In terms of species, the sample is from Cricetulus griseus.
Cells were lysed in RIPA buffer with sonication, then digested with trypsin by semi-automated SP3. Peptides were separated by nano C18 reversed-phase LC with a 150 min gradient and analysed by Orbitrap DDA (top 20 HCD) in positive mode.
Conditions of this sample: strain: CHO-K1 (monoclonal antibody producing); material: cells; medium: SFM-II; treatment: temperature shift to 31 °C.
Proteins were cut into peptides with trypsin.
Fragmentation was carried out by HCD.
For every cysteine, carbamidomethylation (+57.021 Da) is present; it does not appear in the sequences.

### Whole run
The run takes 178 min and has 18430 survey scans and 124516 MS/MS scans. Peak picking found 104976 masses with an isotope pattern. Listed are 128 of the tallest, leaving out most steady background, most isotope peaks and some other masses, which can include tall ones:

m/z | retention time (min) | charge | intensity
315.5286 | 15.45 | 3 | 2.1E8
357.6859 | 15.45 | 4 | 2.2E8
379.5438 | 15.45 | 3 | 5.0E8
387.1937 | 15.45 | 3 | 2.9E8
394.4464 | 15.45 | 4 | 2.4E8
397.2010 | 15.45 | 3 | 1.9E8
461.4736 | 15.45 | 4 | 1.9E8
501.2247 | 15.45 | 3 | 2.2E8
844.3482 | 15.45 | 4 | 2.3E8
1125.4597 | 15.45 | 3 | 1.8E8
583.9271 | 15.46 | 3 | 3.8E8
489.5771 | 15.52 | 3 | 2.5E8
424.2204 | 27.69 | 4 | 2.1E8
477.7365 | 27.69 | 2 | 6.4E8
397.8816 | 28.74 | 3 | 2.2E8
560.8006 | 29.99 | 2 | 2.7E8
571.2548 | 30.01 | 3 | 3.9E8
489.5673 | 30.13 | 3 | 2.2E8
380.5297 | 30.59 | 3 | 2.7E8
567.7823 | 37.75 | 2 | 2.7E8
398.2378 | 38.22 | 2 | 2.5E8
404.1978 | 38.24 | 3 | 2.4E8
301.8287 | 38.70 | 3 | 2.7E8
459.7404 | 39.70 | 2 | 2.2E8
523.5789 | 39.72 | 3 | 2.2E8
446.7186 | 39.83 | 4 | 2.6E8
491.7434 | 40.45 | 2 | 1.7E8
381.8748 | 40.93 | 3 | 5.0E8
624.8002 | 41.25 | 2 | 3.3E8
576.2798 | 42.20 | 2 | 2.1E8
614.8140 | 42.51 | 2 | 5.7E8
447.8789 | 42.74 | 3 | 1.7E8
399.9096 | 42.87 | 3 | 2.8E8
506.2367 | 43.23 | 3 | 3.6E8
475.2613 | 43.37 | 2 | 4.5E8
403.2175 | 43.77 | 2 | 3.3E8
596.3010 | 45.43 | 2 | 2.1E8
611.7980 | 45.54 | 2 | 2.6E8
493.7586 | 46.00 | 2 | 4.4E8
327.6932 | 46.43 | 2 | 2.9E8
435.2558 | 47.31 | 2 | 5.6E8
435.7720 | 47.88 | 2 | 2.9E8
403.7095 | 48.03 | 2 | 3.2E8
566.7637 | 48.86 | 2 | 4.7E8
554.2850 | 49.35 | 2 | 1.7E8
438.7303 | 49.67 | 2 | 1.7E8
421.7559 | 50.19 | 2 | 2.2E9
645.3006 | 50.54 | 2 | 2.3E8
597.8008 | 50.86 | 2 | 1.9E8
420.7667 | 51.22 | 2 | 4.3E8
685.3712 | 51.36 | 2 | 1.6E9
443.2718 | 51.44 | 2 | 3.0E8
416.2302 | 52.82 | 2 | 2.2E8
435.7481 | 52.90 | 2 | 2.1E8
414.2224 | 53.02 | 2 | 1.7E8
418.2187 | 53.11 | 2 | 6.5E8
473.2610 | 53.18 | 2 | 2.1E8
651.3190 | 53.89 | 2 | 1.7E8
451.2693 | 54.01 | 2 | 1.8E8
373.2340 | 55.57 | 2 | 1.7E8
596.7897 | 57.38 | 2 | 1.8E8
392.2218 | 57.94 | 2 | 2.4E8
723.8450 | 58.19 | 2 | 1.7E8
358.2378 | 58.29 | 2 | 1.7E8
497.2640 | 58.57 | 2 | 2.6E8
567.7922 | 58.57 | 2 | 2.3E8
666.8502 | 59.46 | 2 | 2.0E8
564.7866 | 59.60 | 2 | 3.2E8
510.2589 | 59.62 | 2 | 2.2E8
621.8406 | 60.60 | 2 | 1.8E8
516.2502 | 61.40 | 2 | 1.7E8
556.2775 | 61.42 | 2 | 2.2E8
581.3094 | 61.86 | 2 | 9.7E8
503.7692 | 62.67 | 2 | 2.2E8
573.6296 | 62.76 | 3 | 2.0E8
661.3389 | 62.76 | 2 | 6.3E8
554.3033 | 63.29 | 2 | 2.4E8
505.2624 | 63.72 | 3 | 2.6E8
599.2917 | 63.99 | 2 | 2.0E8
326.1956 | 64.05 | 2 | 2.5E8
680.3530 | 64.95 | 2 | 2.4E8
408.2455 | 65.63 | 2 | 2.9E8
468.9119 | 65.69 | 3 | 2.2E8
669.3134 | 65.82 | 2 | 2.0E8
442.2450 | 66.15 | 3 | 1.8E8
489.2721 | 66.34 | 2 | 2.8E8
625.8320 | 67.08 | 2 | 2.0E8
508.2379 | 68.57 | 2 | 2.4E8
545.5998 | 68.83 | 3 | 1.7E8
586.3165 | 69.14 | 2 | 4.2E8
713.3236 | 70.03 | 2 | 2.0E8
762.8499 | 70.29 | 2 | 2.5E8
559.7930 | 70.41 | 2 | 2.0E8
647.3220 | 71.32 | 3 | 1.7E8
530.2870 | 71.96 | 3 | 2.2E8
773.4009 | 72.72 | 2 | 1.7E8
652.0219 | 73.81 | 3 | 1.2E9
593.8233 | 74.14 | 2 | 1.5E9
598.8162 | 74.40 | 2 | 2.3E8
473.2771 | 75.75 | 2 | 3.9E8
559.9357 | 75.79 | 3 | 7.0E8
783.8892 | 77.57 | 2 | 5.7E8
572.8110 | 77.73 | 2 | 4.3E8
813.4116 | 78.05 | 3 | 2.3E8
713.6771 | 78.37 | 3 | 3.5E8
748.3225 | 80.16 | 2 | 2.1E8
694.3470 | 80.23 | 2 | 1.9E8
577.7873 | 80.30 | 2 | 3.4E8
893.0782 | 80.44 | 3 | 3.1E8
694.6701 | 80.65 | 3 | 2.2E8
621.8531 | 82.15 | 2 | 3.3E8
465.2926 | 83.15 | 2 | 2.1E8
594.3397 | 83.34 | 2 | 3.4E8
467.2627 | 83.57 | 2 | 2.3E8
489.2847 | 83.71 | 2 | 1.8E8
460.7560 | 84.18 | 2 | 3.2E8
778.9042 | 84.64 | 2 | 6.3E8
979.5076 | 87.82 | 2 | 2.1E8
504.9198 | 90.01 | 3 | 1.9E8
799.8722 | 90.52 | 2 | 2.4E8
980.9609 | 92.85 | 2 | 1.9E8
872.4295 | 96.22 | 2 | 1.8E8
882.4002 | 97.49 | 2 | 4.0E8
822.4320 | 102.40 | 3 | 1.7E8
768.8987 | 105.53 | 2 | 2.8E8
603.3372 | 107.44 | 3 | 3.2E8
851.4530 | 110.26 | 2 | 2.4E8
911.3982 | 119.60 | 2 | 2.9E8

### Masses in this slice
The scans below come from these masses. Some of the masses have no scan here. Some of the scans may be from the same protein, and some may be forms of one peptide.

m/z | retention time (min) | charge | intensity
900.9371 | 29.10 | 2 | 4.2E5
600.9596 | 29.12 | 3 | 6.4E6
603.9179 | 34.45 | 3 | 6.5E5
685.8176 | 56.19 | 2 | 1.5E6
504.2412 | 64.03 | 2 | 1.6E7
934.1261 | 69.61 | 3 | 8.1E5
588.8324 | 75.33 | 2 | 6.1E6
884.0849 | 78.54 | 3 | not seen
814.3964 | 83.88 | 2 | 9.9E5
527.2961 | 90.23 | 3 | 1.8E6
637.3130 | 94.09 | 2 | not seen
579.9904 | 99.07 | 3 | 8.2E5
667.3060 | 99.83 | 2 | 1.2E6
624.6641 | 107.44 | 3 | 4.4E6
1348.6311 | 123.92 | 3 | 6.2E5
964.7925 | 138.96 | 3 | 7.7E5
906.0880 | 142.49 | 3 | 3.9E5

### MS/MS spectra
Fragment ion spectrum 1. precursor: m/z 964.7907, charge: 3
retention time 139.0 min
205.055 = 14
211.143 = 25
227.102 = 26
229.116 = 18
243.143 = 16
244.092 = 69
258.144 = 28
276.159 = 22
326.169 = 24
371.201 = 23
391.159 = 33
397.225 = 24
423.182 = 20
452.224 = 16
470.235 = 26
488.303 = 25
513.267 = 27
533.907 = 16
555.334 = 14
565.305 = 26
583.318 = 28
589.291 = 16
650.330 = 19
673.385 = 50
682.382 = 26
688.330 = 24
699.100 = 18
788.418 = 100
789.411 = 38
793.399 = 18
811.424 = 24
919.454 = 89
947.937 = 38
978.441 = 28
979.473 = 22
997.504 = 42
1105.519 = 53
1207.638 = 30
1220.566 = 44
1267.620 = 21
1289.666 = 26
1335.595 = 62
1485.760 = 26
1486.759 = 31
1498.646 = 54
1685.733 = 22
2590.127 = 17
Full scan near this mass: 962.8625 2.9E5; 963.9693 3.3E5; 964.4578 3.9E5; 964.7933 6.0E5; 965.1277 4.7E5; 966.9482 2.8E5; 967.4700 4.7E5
Proposed peptide: GGGVGAALVEWPLWYDDWMDGQLVEK picked at isotope +1
Assignment confidence: almost certain
Runners-up: nothing close
Protein: Multiple inositol polyphosphate phosphatase 1 (H671_3g11297, A0A061I9C8)
Interpreted peaks: 276.16 y2 +EK | 488.30 y4 +LV | 673.39 y6 +GQ | 788.42 y7 +D | 919.45 y8 +M | 1105.52 y9 +W | 1220.57 y10 +D | 1335.60 y11 +D | 1498.65 y12 +Y | 947.94 y15++ +PLW | 470.24 b7 | 583.32 b8 +L | 682.38 b9 +V | 811.42 b10 +E | 997.50 b11 +W | 1207.64 b13 +PL | 258.14 y2-H2O | 452.22 b7-H2O | 565.31 b8-H2O | 211.14 int(PL) | 229.12 int(VE) | 397.23 int(WPL)

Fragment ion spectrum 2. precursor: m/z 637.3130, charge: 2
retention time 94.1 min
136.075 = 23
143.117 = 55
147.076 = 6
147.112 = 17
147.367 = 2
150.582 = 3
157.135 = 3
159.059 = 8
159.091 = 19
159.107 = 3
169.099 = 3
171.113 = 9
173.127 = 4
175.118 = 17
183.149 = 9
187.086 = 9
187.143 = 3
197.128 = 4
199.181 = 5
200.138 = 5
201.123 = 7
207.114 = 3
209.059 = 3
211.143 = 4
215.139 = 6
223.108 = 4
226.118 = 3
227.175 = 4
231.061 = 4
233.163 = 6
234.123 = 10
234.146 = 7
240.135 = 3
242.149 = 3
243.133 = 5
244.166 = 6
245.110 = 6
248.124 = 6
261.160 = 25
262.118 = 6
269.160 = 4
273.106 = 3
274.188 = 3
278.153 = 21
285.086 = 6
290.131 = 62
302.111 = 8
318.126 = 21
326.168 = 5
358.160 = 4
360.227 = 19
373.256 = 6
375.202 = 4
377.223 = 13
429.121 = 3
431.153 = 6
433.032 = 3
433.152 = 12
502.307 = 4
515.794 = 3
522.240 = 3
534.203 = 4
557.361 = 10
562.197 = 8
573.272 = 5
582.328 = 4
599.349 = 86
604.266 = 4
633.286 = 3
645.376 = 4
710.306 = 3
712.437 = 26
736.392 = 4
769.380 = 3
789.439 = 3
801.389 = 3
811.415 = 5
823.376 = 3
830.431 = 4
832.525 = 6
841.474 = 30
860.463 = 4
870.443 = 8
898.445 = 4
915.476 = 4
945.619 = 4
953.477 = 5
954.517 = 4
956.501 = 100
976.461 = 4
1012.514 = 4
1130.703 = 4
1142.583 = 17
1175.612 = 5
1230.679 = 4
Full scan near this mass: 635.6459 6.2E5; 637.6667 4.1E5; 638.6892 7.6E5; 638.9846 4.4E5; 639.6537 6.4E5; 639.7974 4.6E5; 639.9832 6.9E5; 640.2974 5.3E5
Proposed peptide: MWDELPEVVR
Assignment confidence: almost certain
Runners-up: nothing close
Protein: D-beta-hydroxybutyrate dehydrogenase, mitochondrial (Bdh1, G3GSJ7)
Interpreted peaks: 175.12 y1 +R | 274.19 y2 +V | 373.26 y3 +V | 502.31 y4 +E | 599.35 y5 +P | 712.44 y6 +L | 841.47 y7 +E | 956.50 y8 +D | 1142.58 y9 +W | 318.13 b2 +MW | 433.15 b3 +D | 562.20 b4 +E | 582.33 y5-NH3 | 290.13 a2 | 534.20 a4 | 183.15 int(LP-CO) | 211.14 int(LP) | 215.14 int(EL-CO) | 243.13 int(EL) | 302.11 int(WD) | 326.17 int(PEV) | 358.16 int(DEL) | 431.15 int(WDE) | 159.09 imm. W

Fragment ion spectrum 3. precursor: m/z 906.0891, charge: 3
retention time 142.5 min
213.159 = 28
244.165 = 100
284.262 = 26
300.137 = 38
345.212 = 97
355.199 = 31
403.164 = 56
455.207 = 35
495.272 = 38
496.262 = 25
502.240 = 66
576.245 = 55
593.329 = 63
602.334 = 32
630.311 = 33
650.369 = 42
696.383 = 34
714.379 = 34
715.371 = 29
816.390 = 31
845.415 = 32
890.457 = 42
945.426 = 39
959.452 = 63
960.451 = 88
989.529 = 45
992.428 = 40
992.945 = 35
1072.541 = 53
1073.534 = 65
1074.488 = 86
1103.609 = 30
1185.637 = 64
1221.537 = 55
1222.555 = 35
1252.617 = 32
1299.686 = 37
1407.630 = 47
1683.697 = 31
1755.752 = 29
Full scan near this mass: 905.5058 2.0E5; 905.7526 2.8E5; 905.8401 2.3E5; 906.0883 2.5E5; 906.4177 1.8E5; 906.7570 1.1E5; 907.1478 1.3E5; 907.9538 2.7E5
Proposed peptide: STMTVLVPMAFEWFEEWQEEPK picked at isotope +2
Assignment confidence: highly likely
Runners-up: nothing close
Protein: All-trans-retinol 13,14-reductase (I79_012883, G3HPZ7)
Interpreted peaks: 244.17 y2 +PK | 630.31 y5 +QEE | 816.39 y6 +W | 945.43 y7 +E | 1074.49 y8 +E | 1221.54 y9 +F | 1407.63 y10 +W | 355.20 y3-H2O | 403.16 b4-H2O | 502.24 b5-H2O | 714.38 b7-H2O | 300.14 int(PMA)

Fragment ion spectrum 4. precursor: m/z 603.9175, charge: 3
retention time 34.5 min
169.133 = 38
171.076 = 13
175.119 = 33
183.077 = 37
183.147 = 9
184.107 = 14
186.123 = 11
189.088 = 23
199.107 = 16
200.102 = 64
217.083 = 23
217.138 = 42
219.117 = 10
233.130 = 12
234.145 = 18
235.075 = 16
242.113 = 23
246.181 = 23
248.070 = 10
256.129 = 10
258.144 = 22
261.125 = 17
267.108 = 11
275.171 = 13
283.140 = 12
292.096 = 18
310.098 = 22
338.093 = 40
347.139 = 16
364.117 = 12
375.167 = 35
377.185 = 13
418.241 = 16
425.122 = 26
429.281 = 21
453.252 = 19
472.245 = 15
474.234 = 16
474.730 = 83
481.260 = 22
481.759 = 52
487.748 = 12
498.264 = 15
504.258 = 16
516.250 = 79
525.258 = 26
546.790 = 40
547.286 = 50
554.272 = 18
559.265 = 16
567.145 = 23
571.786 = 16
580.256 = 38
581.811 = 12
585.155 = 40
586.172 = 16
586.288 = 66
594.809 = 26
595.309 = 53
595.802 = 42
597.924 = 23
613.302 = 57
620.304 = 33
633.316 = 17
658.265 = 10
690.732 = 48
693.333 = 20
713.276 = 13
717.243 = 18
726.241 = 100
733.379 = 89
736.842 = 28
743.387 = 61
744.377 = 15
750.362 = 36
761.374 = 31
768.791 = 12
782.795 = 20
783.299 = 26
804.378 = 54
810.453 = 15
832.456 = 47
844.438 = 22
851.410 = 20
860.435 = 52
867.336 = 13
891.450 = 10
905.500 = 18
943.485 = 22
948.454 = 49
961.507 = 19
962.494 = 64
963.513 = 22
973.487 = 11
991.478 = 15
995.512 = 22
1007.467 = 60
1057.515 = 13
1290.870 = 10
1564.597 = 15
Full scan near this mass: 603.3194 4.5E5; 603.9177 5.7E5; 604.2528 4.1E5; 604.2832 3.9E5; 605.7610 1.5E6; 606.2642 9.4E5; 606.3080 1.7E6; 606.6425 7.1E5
Proposed peptide: unknown

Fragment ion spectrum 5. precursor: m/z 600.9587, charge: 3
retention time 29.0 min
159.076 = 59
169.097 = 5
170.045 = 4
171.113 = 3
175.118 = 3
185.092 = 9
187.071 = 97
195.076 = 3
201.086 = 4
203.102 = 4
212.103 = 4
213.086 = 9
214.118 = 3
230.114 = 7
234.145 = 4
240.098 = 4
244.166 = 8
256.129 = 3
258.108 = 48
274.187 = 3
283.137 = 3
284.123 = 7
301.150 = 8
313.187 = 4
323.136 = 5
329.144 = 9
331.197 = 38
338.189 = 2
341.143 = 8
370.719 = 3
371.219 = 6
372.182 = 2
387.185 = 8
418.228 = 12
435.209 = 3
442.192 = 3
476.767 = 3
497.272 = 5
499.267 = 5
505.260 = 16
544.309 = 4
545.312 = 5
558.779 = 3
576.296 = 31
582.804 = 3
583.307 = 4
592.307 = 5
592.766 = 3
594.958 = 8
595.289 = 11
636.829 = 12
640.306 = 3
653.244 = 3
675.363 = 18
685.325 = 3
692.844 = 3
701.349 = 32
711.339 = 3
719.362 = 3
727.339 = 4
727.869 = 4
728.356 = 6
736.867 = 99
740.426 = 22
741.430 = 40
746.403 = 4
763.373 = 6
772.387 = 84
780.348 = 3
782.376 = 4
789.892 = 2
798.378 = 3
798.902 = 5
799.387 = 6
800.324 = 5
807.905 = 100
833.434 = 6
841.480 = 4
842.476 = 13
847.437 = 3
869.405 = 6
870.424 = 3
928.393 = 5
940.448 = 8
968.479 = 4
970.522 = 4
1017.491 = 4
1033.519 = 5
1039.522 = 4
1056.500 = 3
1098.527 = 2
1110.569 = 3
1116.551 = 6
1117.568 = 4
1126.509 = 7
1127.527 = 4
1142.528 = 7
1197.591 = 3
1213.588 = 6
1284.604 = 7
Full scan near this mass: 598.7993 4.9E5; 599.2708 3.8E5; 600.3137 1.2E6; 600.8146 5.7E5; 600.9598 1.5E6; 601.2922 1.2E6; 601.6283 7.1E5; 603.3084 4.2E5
Proposed peptide: GEAAAERPGESAVASSPSK
Assignment confidence: almost certain
Runners-up: nothing close
Protein: Myristoylated alanine-rich C-kinase substrate (Marcks, A0A3L7I4Q7)
Interpreted peaks: 234.15 y2 +SK | 331.20 y3 +P | 418.23 y4 +S | 505.26 y5 +S | 576.30 y6 +A | 675.36 y7 +V | 338.19 y7++ | 746.40 y8 +A | 833.43 y9 +S | 1116.55 y12 +PGE | 558.78 y12++ | 636.83 y13++ +R | 701.35 y14++ +E | 736.87 y15++ +A | 772.39 y16++ +A | 807.91 y17++ +A | 187.07 b2 +GE | 258.11 b3 +A | 329.14 b4 +A | 685.33 b7 +AER | 782.38 b8 +P | 1126.51 b12 | 313.19 y3-H2O | 727.87 y15-H2O++ | 728.36 y15-NH3++ | 798.90 y17-H2O++ | 799.39 y17-NH3++ | 240.10 b3-H2O | 159.08 a2 | 230.11 a3 | 301.15 a4 | 594.96 precursor-H2O+++ | 595.29 precursor-NH3+++ | 171.11 int(AV) | 185.09 int(SP) | 201.09 int(EA) | 214.12 int(AAA) | 284.12 int(PGE) | 387.19 int(ESAV) | 442.19 int(PGESA)

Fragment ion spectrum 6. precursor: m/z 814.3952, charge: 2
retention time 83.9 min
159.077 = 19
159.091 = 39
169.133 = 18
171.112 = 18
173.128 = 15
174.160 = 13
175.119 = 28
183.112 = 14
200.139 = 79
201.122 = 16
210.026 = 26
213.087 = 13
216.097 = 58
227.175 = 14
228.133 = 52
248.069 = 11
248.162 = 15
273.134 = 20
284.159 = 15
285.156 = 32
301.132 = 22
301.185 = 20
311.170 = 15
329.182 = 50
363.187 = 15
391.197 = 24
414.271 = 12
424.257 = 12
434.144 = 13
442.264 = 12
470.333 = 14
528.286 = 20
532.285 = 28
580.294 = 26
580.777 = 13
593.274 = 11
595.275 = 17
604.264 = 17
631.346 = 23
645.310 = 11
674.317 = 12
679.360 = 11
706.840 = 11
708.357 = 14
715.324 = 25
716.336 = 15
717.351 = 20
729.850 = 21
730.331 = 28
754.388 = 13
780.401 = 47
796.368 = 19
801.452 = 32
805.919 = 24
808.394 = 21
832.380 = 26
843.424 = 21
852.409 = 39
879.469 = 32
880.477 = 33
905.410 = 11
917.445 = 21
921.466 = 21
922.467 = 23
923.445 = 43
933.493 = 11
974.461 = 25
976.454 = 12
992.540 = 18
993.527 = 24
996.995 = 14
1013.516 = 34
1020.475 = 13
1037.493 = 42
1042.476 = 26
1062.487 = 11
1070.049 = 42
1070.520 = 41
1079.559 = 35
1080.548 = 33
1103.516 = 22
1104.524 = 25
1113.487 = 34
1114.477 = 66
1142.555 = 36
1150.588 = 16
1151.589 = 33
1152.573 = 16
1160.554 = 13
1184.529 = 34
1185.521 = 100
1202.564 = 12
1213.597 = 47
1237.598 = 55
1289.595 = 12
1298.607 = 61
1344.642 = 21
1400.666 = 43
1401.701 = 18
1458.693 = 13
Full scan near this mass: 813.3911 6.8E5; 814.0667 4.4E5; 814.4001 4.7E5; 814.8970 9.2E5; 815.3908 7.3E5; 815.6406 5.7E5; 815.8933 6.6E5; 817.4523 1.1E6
Proposed peptide: NLYSLNAGSLTMSEK
Assignment confidence: almost certain
Runners-up: nothing close
Protein: UTP--glucose-1-phosphate uridylyltransferase (UGP2, O35156)
Interpreted peaks: 363.19 y3 +SEK | 595.28 y5 +TM | 708.36 y6 +L | 852.41 y8 +GS | 923.45 y9 +A | 1037.49 y10 +N | 1150.59 y11 +L | 1237.60 y12 +S | 1400.67 y13 +Y | 228.13 b2 +NL | 391.20 b3 +Y | 1020.48 y10-NH3 | 200.14 a2

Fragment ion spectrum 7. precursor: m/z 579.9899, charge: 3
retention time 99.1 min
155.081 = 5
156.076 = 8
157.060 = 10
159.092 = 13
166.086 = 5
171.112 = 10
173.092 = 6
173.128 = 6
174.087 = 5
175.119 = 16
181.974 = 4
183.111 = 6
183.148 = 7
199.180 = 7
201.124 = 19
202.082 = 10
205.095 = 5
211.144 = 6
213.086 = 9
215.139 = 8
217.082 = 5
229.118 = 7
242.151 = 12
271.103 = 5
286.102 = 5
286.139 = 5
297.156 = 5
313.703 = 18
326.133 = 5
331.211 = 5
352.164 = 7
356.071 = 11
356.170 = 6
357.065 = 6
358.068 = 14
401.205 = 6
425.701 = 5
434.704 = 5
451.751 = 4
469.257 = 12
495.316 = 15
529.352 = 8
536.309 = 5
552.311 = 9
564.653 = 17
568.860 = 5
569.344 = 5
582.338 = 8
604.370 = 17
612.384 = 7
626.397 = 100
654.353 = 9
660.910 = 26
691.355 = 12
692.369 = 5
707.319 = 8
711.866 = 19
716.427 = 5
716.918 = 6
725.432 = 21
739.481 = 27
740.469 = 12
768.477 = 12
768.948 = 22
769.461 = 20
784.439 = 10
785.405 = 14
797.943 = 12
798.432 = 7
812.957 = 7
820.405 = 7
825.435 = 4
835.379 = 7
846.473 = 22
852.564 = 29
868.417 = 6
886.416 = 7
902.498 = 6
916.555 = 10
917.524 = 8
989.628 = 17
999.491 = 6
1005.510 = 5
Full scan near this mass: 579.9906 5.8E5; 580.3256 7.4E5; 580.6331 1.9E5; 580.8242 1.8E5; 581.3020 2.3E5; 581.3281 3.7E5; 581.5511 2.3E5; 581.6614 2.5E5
Proposed peptide: GGSSEIAFHIIPLIQR
Assignment confidence: almost certain
Runners-up: nothing close
Protein: All-trans-retinol 13,14-reductase (I79_012883, G3HPZ7)
Interpreted peaks: 175.12 y1 +R | 529.35 y4 +LIQ | 626.40 y5 +P | 313.70 y5++ | 739.48 y6 +I | 852.56 y7 +I | 989.63 y8 +H | 495.32 y8++ | 604.37 y10++ +AF | 660.91 y11++ +I | 725.43 y12++ +E | 768.95 y13++ +S | 202.08 b3 +GGS | 999.49 b10 | 716.43 y12-H2O++ | 716.92 y12-NH3++ | 271.10 b4-H2O | 434.70 b9-H2O++ | 174.09 a3 | 183.15 int(IP-CO) | 211.14 int(IP) | 217.08 int(SE) | 242.15 int(IQ) | 356.17 int(AFH) | 401.21 int(SEIA) | 469.26 int(IAFH)

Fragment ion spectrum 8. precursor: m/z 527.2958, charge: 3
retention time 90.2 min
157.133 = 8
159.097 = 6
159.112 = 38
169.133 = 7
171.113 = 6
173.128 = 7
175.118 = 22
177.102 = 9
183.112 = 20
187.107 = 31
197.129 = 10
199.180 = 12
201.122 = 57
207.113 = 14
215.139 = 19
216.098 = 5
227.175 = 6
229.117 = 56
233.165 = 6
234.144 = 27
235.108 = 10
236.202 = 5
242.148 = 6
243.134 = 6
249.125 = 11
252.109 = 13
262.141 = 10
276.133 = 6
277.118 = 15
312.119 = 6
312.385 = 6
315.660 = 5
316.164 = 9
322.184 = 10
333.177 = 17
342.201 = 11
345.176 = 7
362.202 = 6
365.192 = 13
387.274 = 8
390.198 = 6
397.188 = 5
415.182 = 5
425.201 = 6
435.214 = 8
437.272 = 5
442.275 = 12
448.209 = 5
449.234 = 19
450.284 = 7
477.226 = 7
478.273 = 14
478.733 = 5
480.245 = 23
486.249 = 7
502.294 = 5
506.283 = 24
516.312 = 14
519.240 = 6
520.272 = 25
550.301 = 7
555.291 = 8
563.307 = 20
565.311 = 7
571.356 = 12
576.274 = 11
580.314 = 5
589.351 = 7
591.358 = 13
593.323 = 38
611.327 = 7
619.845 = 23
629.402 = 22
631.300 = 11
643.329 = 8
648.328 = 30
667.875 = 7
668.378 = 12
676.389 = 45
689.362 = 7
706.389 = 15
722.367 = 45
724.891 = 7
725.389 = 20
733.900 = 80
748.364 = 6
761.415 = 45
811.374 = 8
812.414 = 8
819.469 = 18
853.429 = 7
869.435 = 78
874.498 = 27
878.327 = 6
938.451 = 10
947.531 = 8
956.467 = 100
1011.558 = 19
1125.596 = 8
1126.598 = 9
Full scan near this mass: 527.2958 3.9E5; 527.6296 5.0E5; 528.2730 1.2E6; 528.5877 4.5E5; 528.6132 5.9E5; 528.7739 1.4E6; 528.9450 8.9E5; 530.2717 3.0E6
Proposed peptide: IDLLNHLIQASQSK
Assignment confidence: almost certain
Runners-up: nothing close
Protein: Receptor-interacting serine/threonine-protein kinase 1 (Ripk1, A0A8C2QHS8)
Interpreted peaks: 234.14 y2 +SK | 362.20 y3 +Q | 449.23 y4 +S | 520.27 y5 +A | 648.33 y6 +Q | 761.42 y7 +I | 874.50 y8 +L | 1011.56 y9 +H | 506.28 y9++ | 1125.60 y10 +N | 563.31 y10++ | 619.85 y11++ +L | 676.39 y12++ +L | 733.90 y13++ +D | 229.12 b2 +ID | 342.20 b3 +L | 706.39 b6 +LNH | 819.47 b7 +L | 345.18 y3-NH3 | 631.30 y6-NH3 | 315.66 y6-H2O++ | 611.33 y11-NH3++ | 667.88 y12-NH3++ | 724.89 y13-H2O++ | 725.39 y13-NH3++ | 437.27 b4-H2O | 689.36 b6-NH3 | 201.12 a2 | 199.18 int(LL-CO) | 216.10 int(SQ) | 227.18 int(LL) | 242.15 int(IQ) | 252.11 int(NH) | 365.19 int(LNH) | 478.27 int(LLNH) | 1126.60 y10 iso1
Likely also present: VSFELFADK (2+), giving 187.11 b2 | 262.14 y2 | 333.18 y3 | 480.25 y4 | 722.37 y6 | 869.44 y7 | 956.47 y8

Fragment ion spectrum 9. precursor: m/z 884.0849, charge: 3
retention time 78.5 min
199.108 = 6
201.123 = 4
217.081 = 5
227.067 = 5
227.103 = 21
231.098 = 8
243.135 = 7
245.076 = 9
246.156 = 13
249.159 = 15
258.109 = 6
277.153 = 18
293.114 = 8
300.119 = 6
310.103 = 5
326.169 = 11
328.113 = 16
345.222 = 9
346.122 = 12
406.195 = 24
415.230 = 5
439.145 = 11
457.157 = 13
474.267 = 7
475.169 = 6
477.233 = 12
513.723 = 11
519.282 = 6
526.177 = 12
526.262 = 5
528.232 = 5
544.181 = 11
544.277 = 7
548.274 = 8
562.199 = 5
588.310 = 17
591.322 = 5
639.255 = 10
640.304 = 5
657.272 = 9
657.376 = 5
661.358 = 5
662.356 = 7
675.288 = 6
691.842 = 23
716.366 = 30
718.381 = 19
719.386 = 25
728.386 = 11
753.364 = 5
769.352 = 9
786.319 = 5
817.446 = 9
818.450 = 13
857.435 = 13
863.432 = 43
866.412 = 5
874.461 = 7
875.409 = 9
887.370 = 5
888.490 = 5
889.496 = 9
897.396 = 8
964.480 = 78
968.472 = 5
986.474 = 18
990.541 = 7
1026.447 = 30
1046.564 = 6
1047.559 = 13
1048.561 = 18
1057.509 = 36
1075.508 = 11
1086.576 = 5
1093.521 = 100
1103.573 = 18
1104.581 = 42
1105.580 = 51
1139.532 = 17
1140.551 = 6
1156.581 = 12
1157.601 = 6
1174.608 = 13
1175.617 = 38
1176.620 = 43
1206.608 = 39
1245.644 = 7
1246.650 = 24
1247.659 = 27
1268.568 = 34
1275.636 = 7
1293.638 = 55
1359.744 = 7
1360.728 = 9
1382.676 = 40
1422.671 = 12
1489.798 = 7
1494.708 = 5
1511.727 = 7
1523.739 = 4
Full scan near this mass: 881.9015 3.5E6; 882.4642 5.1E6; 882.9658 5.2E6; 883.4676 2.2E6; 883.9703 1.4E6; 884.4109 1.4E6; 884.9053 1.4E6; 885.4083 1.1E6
Proposed peptide: THTVNSEQEIEPEVAEEALENGPK
Assignment confidence: almost certain
Runners-up: nothing close
Protein: Golgi resident protein GCP60 (A0A8C2LIF3)
Interpreted peaks: 415.23 y4 | 544.28 y5 +E | 728.39 y7 +AL | 857.44 y8 +E | 986.47 y9 +E | 1057.51 y10 +A | 1156.58 y11 +V | 1382.68 y13 +PE | 691.84 y13++ | 1511.73 y14 +E | 640.30 b6 | 769.35 b7 +E | 897.40 b8 +Q | 1026.45 b9 +E | 513.72 b9++ | 1139.53 b10 +I | 1268.57 b11 +E | 526.26 y5-H2O | 968.47 y9-H2O | 1494.71 y14-NH3
Likely also present: EDTESLETFQNEVAR (2+), giving 245.08 b2 | 246.16 y2 | 345.22 y3 | 346.12 b3 | 474.27 y4 | 475.17 b4 | 562.20 b5 | 588.31 y5 | 716.37 y6 | 863.43 y7 | 964.48 y8 | 1093.52 y9 | 1206.61 y10 | 1293.64 y11 | 1523.74 y13

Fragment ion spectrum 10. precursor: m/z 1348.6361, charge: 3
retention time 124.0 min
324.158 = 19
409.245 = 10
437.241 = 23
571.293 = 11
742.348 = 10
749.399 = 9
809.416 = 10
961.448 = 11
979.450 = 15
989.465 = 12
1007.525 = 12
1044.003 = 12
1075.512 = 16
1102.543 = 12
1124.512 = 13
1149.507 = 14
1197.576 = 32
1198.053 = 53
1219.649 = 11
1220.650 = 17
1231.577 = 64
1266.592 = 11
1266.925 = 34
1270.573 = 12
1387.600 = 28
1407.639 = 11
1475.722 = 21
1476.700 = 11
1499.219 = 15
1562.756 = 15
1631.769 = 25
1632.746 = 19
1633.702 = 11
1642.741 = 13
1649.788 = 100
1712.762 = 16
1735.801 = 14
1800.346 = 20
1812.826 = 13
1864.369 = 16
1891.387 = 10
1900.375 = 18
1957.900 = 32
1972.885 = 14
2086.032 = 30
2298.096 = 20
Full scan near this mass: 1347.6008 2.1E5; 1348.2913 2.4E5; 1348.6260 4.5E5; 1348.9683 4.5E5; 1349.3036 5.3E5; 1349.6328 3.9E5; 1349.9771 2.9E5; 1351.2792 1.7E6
Proposed peptide: ADDAFEALRIEPFSSPPELPDVMKPQDSGGSANEQAVQ picked at isotope +1
Assignment confidence: about even
Runners-up: nothing close
Protein: Elongin-B (Elob, A0A8C2MCD5), if the peptide is right
Interpreted peaks: 1387.60 y14 | 1957.90 y19 | 979.45 y19++ | 1197.58 y23++ | 989.47 b9 | 1102.54 b10 +I | 1231.58 b11 +E | 1475.72 b13 +PF | 1562.76 b14 +S | 1649.79 b15 +S | 2086.03 b19 | 2298.10 b21 +PD | 742.35 y7-NH3 | 1631.77 b15-H2O | 1632.75 b15-NH3 | 324.16 int(PPE) | 437.24 int(PPEL) | 571.29 int(PDVMK)

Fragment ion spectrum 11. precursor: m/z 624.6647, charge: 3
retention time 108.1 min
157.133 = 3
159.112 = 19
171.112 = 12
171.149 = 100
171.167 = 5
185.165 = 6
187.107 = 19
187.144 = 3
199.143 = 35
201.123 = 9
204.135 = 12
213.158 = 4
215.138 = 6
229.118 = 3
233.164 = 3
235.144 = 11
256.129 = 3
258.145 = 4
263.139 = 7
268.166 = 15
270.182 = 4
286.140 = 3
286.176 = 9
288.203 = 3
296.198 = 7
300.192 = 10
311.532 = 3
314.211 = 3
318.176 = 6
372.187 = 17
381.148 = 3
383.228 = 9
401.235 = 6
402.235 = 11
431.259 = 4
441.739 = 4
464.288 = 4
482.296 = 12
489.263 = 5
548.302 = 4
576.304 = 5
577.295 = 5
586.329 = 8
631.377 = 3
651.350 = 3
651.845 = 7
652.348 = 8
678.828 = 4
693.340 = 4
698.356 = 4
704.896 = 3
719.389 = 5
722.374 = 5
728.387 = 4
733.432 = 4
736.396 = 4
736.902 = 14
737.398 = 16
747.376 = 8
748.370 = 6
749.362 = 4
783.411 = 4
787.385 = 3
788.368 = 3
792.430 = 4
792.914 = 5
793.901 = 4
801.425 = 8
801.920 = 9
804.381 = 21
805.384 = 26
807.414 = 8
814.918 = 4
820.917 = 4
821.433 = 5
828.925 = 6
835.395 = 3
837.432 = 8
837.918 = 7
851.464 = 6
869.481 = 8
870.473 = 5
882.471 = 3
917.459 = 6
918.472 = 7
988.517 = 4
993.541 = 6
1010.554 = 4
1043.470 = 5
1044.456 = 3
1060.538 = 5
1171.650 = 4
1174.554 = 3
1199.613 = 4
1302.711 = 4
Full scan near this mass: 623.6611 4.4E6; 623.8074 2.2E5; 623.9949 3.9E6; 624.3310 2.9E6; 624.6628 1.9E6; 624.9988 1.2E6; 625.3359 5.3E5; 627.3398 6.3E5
Proposed peptide: unassigned

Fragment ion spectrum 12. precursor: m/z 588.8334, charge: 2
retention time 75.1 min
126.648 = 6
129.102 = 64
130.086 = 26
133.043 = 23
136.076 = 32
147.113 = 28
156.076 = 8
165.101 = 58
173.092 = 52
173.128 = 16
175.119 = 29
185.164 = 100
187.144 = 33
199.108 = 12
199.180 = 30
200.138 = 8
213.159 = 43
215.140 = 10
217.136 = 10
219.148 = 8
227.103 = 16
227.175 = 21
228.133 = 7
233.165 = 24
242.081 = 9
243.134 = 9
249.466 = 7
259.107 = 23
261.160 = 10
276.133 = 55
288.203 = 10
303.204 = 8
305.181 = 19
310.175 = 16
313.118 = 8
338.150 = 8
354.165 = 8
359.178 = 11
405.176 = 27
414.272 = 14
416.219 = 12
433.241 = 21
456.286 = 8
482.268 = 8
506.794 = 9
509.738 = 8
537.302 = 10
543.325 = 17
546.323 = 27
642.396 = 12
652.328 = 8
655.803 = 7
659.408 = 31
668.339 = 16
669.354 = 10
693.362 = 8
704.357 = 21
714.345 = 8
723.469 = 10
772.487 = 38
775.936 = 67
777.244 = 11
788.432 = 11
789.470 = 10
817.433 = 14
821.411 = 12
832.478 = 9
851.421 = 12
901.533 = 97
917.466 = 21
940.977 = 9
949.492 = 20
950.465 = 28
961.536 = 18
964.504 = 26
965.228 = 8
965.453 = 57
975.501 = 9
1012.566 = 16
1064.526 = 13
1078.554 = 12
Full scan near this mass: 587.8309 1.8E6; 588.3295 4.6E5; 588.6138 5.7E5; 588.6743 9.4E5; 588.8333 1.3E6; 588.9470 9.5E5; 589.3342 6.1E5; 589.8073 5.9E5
Proposed peptide: FQELLLQASK
Assignment confidence: almost certain
Runners-up: nothing close
Protein: PIH1 domain-containing protein 1 (Pih1d1, A0A9J7H1J7)
Interpreted peaks: 147.11 y1 +K | 305.18 y3 +AS | 433.24 y4 +Q | 546.32 y5 +L | 659.41 y6 +L | 772.49 y7 +L | 901.53 y8 +E | 276.13 b2 +FQ | 405.18 b3 +E | 129.10 y1-H2O | 130.09 y1-NH3 | 259.11 b2-NH3

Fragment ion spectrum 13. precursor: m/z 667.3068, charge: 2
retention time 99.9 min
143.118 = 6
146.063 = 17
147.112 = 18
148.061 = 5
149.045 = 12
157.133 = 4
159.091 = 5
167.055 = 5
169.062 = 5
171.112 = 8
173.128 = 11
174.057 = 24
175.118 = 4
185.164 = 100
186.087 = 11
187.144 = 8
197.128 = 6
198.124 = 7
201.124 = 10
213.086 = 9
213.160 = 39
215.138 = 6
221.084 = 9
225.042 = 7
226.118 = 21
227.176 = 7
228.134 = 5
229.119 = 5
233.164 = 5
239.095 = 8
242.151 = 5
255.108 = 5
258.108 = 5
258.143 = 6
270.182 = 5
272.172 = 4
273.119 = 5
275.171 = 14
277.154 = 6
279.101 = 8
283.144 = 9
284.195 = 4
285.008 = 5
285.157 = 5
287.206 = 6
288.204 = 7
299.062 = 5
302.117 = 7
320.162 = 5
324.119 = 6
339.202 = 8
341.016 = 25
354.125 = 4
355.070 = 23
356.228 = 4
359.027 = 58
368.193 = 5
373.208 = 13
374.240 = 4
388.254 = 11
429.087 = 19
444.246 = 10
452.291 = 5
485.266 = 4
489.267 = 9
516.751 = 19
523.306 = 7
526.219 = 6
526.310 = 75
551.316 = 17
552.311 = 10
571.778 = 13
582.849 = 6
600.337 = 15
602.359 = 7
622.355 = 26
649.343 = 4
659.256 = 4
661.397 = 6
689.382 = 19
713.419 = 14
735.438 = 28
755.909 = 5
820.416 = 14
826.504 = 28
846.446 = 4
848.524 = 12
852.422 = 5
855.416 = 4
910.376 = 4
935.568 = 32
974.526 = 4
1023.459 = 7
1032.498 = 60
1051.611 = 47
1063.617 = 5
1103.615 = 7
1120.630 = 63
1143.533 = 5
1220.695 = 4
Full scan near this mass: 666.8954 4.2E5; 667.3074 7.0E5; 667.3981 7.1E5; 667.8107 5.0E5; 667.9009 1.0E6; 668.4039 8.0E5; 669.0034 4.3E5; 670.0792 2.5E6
Proposed peptide: [+42.0106]-MQPDMSLDNIK
Assignment confidence: almost certain
Runners-up: nothing close
Protein: Receptor-interacting serine/threonine-protein kinase 1 (Ripk1, A0A8C2QHS8)
Interpreted peaks: 147.11 y1 +K | 374.24 y3 +NI | 489.27 y4 +D | 602.36 y5 +L | 689.38 y6 +S | 820.42 y7 +M | 1032.50 y9 +PD | 516.75 y9++ | 174.06 b1 +[+42.0106]-M | 302.12 b2 +Q | 356.23 y3-H2O | 1143.53 y10-NH3 | 571.78 y10-H2O++ | 146.06 a1
Likely also present: LVGQSIIAYLQK (2+), giving 213.16 b2 | 270.18 b3 | 275.17 y2 | 388.25 y3 | 551.32 y4 | 622.36 y5 | 735.44 y6 | 848.52 y7 | 1063.62 y9 | 1120.63 y10

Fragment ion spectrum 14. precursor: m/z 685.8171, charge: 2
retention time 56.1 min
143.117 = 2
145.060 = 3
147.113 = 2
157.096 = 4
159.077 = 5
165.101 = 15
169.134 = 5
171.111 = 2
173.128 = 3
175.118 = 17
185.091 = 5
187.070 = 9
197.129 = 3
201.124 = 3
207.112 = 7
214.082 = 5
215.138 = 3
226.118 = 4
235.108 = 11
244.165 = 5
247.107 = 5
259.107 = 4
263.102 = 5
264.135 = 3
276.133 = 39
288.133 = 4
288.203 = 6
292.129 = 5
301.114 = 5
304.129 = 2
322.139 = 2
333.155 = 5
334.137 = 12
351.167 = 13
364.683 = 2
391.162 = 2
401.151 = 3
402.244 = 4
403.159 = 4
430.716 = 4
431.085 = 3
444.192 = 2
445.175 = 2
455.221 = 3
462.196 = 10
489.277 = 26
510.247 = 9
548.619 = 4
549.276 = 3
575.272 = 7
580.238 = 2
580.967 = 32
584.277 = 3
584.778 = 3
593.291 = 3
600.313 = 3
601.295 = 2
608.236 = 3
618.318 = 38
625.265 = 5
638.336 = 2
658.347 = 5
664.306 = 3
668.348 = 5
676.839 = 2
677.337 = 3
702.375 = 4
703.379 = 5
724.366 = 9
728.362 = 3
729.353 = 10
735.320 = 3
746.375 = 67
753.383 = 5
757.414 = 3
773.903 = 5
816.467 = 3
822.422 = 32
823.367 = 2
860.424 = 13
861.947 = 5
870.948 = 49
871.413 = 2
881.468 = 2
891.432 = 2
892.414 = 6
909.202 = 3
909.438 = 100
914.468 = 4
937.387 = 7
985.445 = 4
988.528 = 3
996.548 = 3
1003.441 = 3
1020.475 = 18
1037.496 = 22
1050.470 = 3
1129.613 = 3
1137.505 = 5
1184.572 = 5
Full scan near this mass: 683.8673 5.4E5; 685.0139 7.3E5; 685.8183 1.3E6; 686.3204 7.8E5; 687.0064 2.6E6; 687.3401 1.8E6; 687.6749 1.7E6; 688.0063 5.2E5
Proposed peptide: ADFQYQESNLR
Assignment confidence: almost certain
Runners-up: nothing close
Protein: Protein FAM76B (Fam76b, A0A3L7HQI8)
Interpreted peaks: 175.12 y1 +R | 288.20 y2 +L | 402.24 y3 +N | 489.28 y4 +S | 618.32 y5 +E | 746.38 y6 +Q | 909.44 y7 +Y | 455.22 y7++ | 1037.50 y8 +Q | 1184.57 y9 +F | 187.07 b2 +AD | 334.14 b3 +F | 462.20 b4 +Q | 625.27 b5 +Y | 600.31 y5-H2O | 601.30 y5-NH3 | 728.36 y6-H2O | 729.35 y6-NH3 | 364.68 y6-H2O++ | 891.43 y7-H2O | 892.41 y7-NH3 | 1020.48 y8-NH3 | 510.25 y8-H2O++ | 584.28 y9-NH3++ | 608.24 b5-NH3 | 159.08 a2 | 235.11 int(DF-CO) | 263.10 int(DF) | 264.14 int(QY-CO) | 276.13 int(FQ) | 292.13 int(QY) | 391.16 int(DFQ) | 584.78 y9-NH3++ iso1

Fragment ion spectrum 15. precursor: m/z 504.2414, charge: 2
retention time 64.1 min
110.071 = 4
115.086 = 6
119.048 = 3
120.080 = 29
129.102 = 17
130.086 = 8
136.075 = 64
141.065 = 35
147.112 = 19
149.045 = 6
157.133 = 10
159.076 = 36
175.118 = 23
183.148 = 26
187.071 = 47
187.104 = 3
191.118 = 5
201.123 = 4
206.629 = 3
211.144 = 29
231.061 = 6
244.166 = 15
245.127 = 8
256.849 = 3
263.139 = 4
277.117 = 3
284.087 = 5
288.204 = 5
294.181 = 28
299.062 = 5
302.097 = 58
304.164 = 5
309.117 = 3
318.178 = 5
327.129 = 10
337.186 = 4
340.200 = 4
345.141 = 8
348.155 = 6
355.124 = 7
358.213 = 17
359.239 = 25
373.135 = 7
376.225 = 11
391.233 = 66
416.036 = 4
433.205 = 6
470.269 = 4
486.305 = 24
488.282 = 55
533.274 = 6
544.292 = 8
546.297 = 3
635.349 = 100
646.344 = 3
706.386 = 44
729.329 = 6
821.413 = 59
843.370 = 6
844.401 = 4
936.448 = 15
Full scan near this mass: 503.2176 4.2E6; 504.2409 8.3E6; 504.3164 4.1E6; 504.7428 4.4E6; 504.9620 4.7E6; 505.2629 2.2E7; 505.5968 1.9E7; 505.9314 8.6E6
Proposed peptide: ADDAFEALR
Assignment confidence: almost certain
Runners-up: nothing close
Protein: Elongin-B (Elob, A0A8C2MCD5)
Interpreted peaks: 175.12 y1 +R | 288.20 y2 +L | 359.24 y3 +A | 488.28 y4 +E | 635.35 y5 +F | 318.18 y5++ | 706.39 y6 +A | 821.41 y7 +D | 936.45 y8 +D | 187.07 b2 +AD | 302.10 b3 +D | 373.14 b4 +A | 470.27 y4-H2O | 284.09 b3-H2O | 355.12 b4-H2O | 159.08 a2 | 345.14 a4 | 231.06 int(DD) | 277.12 int(FE) | 348.16 int(AFE) | 120.08 imm. F

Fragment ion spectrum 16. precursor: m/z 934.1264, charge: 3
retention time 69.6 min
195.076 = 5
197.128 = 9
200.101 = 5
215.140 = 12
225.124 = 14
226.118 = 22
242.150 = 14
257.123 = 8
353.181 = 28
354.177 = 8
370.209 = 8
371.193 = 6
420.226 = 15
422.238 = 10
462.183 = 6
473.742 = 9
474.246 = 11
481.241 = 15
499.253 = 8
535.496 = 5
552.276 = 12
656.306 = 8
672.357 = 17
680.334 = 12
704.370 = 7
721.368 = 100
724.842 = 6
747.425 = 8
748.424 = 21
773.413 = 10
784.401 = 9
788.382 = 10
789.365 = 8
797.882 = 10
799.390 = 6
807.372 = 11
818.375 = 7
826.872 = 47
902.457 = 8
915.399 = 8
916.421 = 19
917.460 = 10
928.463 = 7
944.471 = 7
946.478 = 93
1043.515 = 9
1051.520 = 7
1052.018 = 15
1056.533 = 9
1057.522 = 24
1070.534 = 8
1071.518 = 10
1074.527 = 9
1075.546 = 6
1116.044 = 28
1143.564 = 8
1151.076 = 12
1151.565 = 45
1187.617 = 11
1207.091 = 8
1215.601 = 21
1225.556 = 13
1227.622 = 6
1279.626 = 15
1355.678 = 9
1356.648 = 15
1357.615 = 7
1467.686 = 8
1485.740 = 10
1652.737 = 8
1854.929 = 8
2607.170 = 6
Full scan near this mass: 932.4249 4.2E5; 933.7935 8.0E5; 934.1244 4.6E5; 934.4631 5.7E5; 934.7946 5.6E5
Proposed peptide: ELQQAQTDRPESTQ[+0.9840]IQPQPGFCIK
Assignment confidence: about even
Runners-up: ELQQAQ[+0.9840]TDRPESTQIQPQPGFCIK (less likely)
The site of the modification is ambiguous.
Protein: PIH1 domain-containing protein 1 (Pih1d1, A0A9J7H1J7), if the peptide is right
Interpreted peaks for the leading candidate: 420.23 y3 +CIK | 721.37 y6 +PGF | 946.48 y8 +PQ | 473.74 y8++ | 1074.53 y9 +Q | 1187.62 y10 +I | 1052.02 y18++ | 1116.04 y19++ +Q | 1151.57 y20++ +A | 1215.60 y21++ +Q | 1279.63 y22++ +Q | 371.19 b3 +ELQ | 499.25 b4 +Q | 799.39 b7 +AQT | 1070.53 b9 +DR | 807.37 b14++ | 1057.52 y9-NH3 | 1043.52 y18-NH3++ | 1207.09 y21-NH3++ | 225.12 b2-H2O | 353.18 b3-H2O | 481.24 b4-H2O | 552.28 b5-H2O | 680.33 b6-H2O | 1467.69 b13-NH3 | 215.14 a2 | 928.46 precursor-NH3+++ | 200.10 int(QA) | 226.12 int(QP) | 242.15 int(LQ) | 257.12 int(QQ) | 354.18 int(QPQ) | 370.21 int(LQQ) | 462.18 int(PGFC)

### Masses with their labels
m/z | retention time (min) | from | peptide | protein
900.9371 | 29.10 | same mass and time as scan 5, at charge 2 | GEAAAERPGESAVASSPSK | Marcks
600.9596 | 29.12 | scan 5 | GEAAAERPGESAVASSPSK | Marcks
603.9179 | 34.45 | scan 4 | unlabelled | -
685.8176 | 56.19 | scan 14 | ADFQYQESNLR | Fam76b
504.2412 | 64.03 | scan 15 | ADDAFEALR | Elob
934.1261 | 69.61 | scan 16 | ELQQAQTDRPESTQ[+0.9840]IQPQPGFCIK (only a guess) | Pih1d1, if the peptide is right
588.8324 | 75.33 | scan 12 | FQELLLQASK | Pih1d1
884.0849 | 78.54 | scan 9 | THTVNSEQEIEPEVAEEALENGPK | Golgi resident protein GCP60 (A0A8C2LIF3)
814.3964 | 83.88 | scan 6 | NLYSLNAGSLTMSEK | UGP2
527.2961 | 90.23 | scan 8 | IDLLNHLIQASQSK | Ripk1
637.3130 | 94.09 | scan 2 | MWDELPEVVR | Bdh1
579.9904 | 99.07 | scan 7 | GGSSEIAFHIIPLIQR | All-trans-retinol 13,14-reductase (G3HPZ7)
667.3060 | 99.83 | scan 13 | [+42.0106]-MQPDMSLDNIK | Ripk1
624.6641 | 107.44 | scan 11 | unlabelled | -
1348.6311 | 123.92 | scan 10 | ADDAFEALRIEPFSSPPELPDVMKPQDSGGSANEQAVQ picked at isotope +1 (only a guess) | Elob, if the peptide is right
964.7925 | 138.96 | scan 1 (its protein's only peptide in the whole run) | GGGVGAALVEWPLWYDDWMDGQLVEK picked at isotope +1 | Multiple inositol polyphosphate phosphatase 1 (A0A061I9C8) (rests on one peptide)
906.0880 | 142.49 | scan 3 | STMTVLVPMAFEWFEEWQEEPK picked at isotope +2 | All-trans-retinol 13,14-reductase (G3HPZ7)

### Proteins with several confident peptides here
- Scans 3 and 7: 2 peptides of All-trans-retinol 13,14-reductase (I79_012883, G3HPZ7). These scans cover residues 322-337 and 486-507 of its 638 residues.
- Scans 8 and 13: 2 peptides of Receptor-interacting serine/threonine-protein kinase 1 (Ripk1, A0A8C2QHS8). These scans cover residues 1-11 and 645-658 of its 659 residues.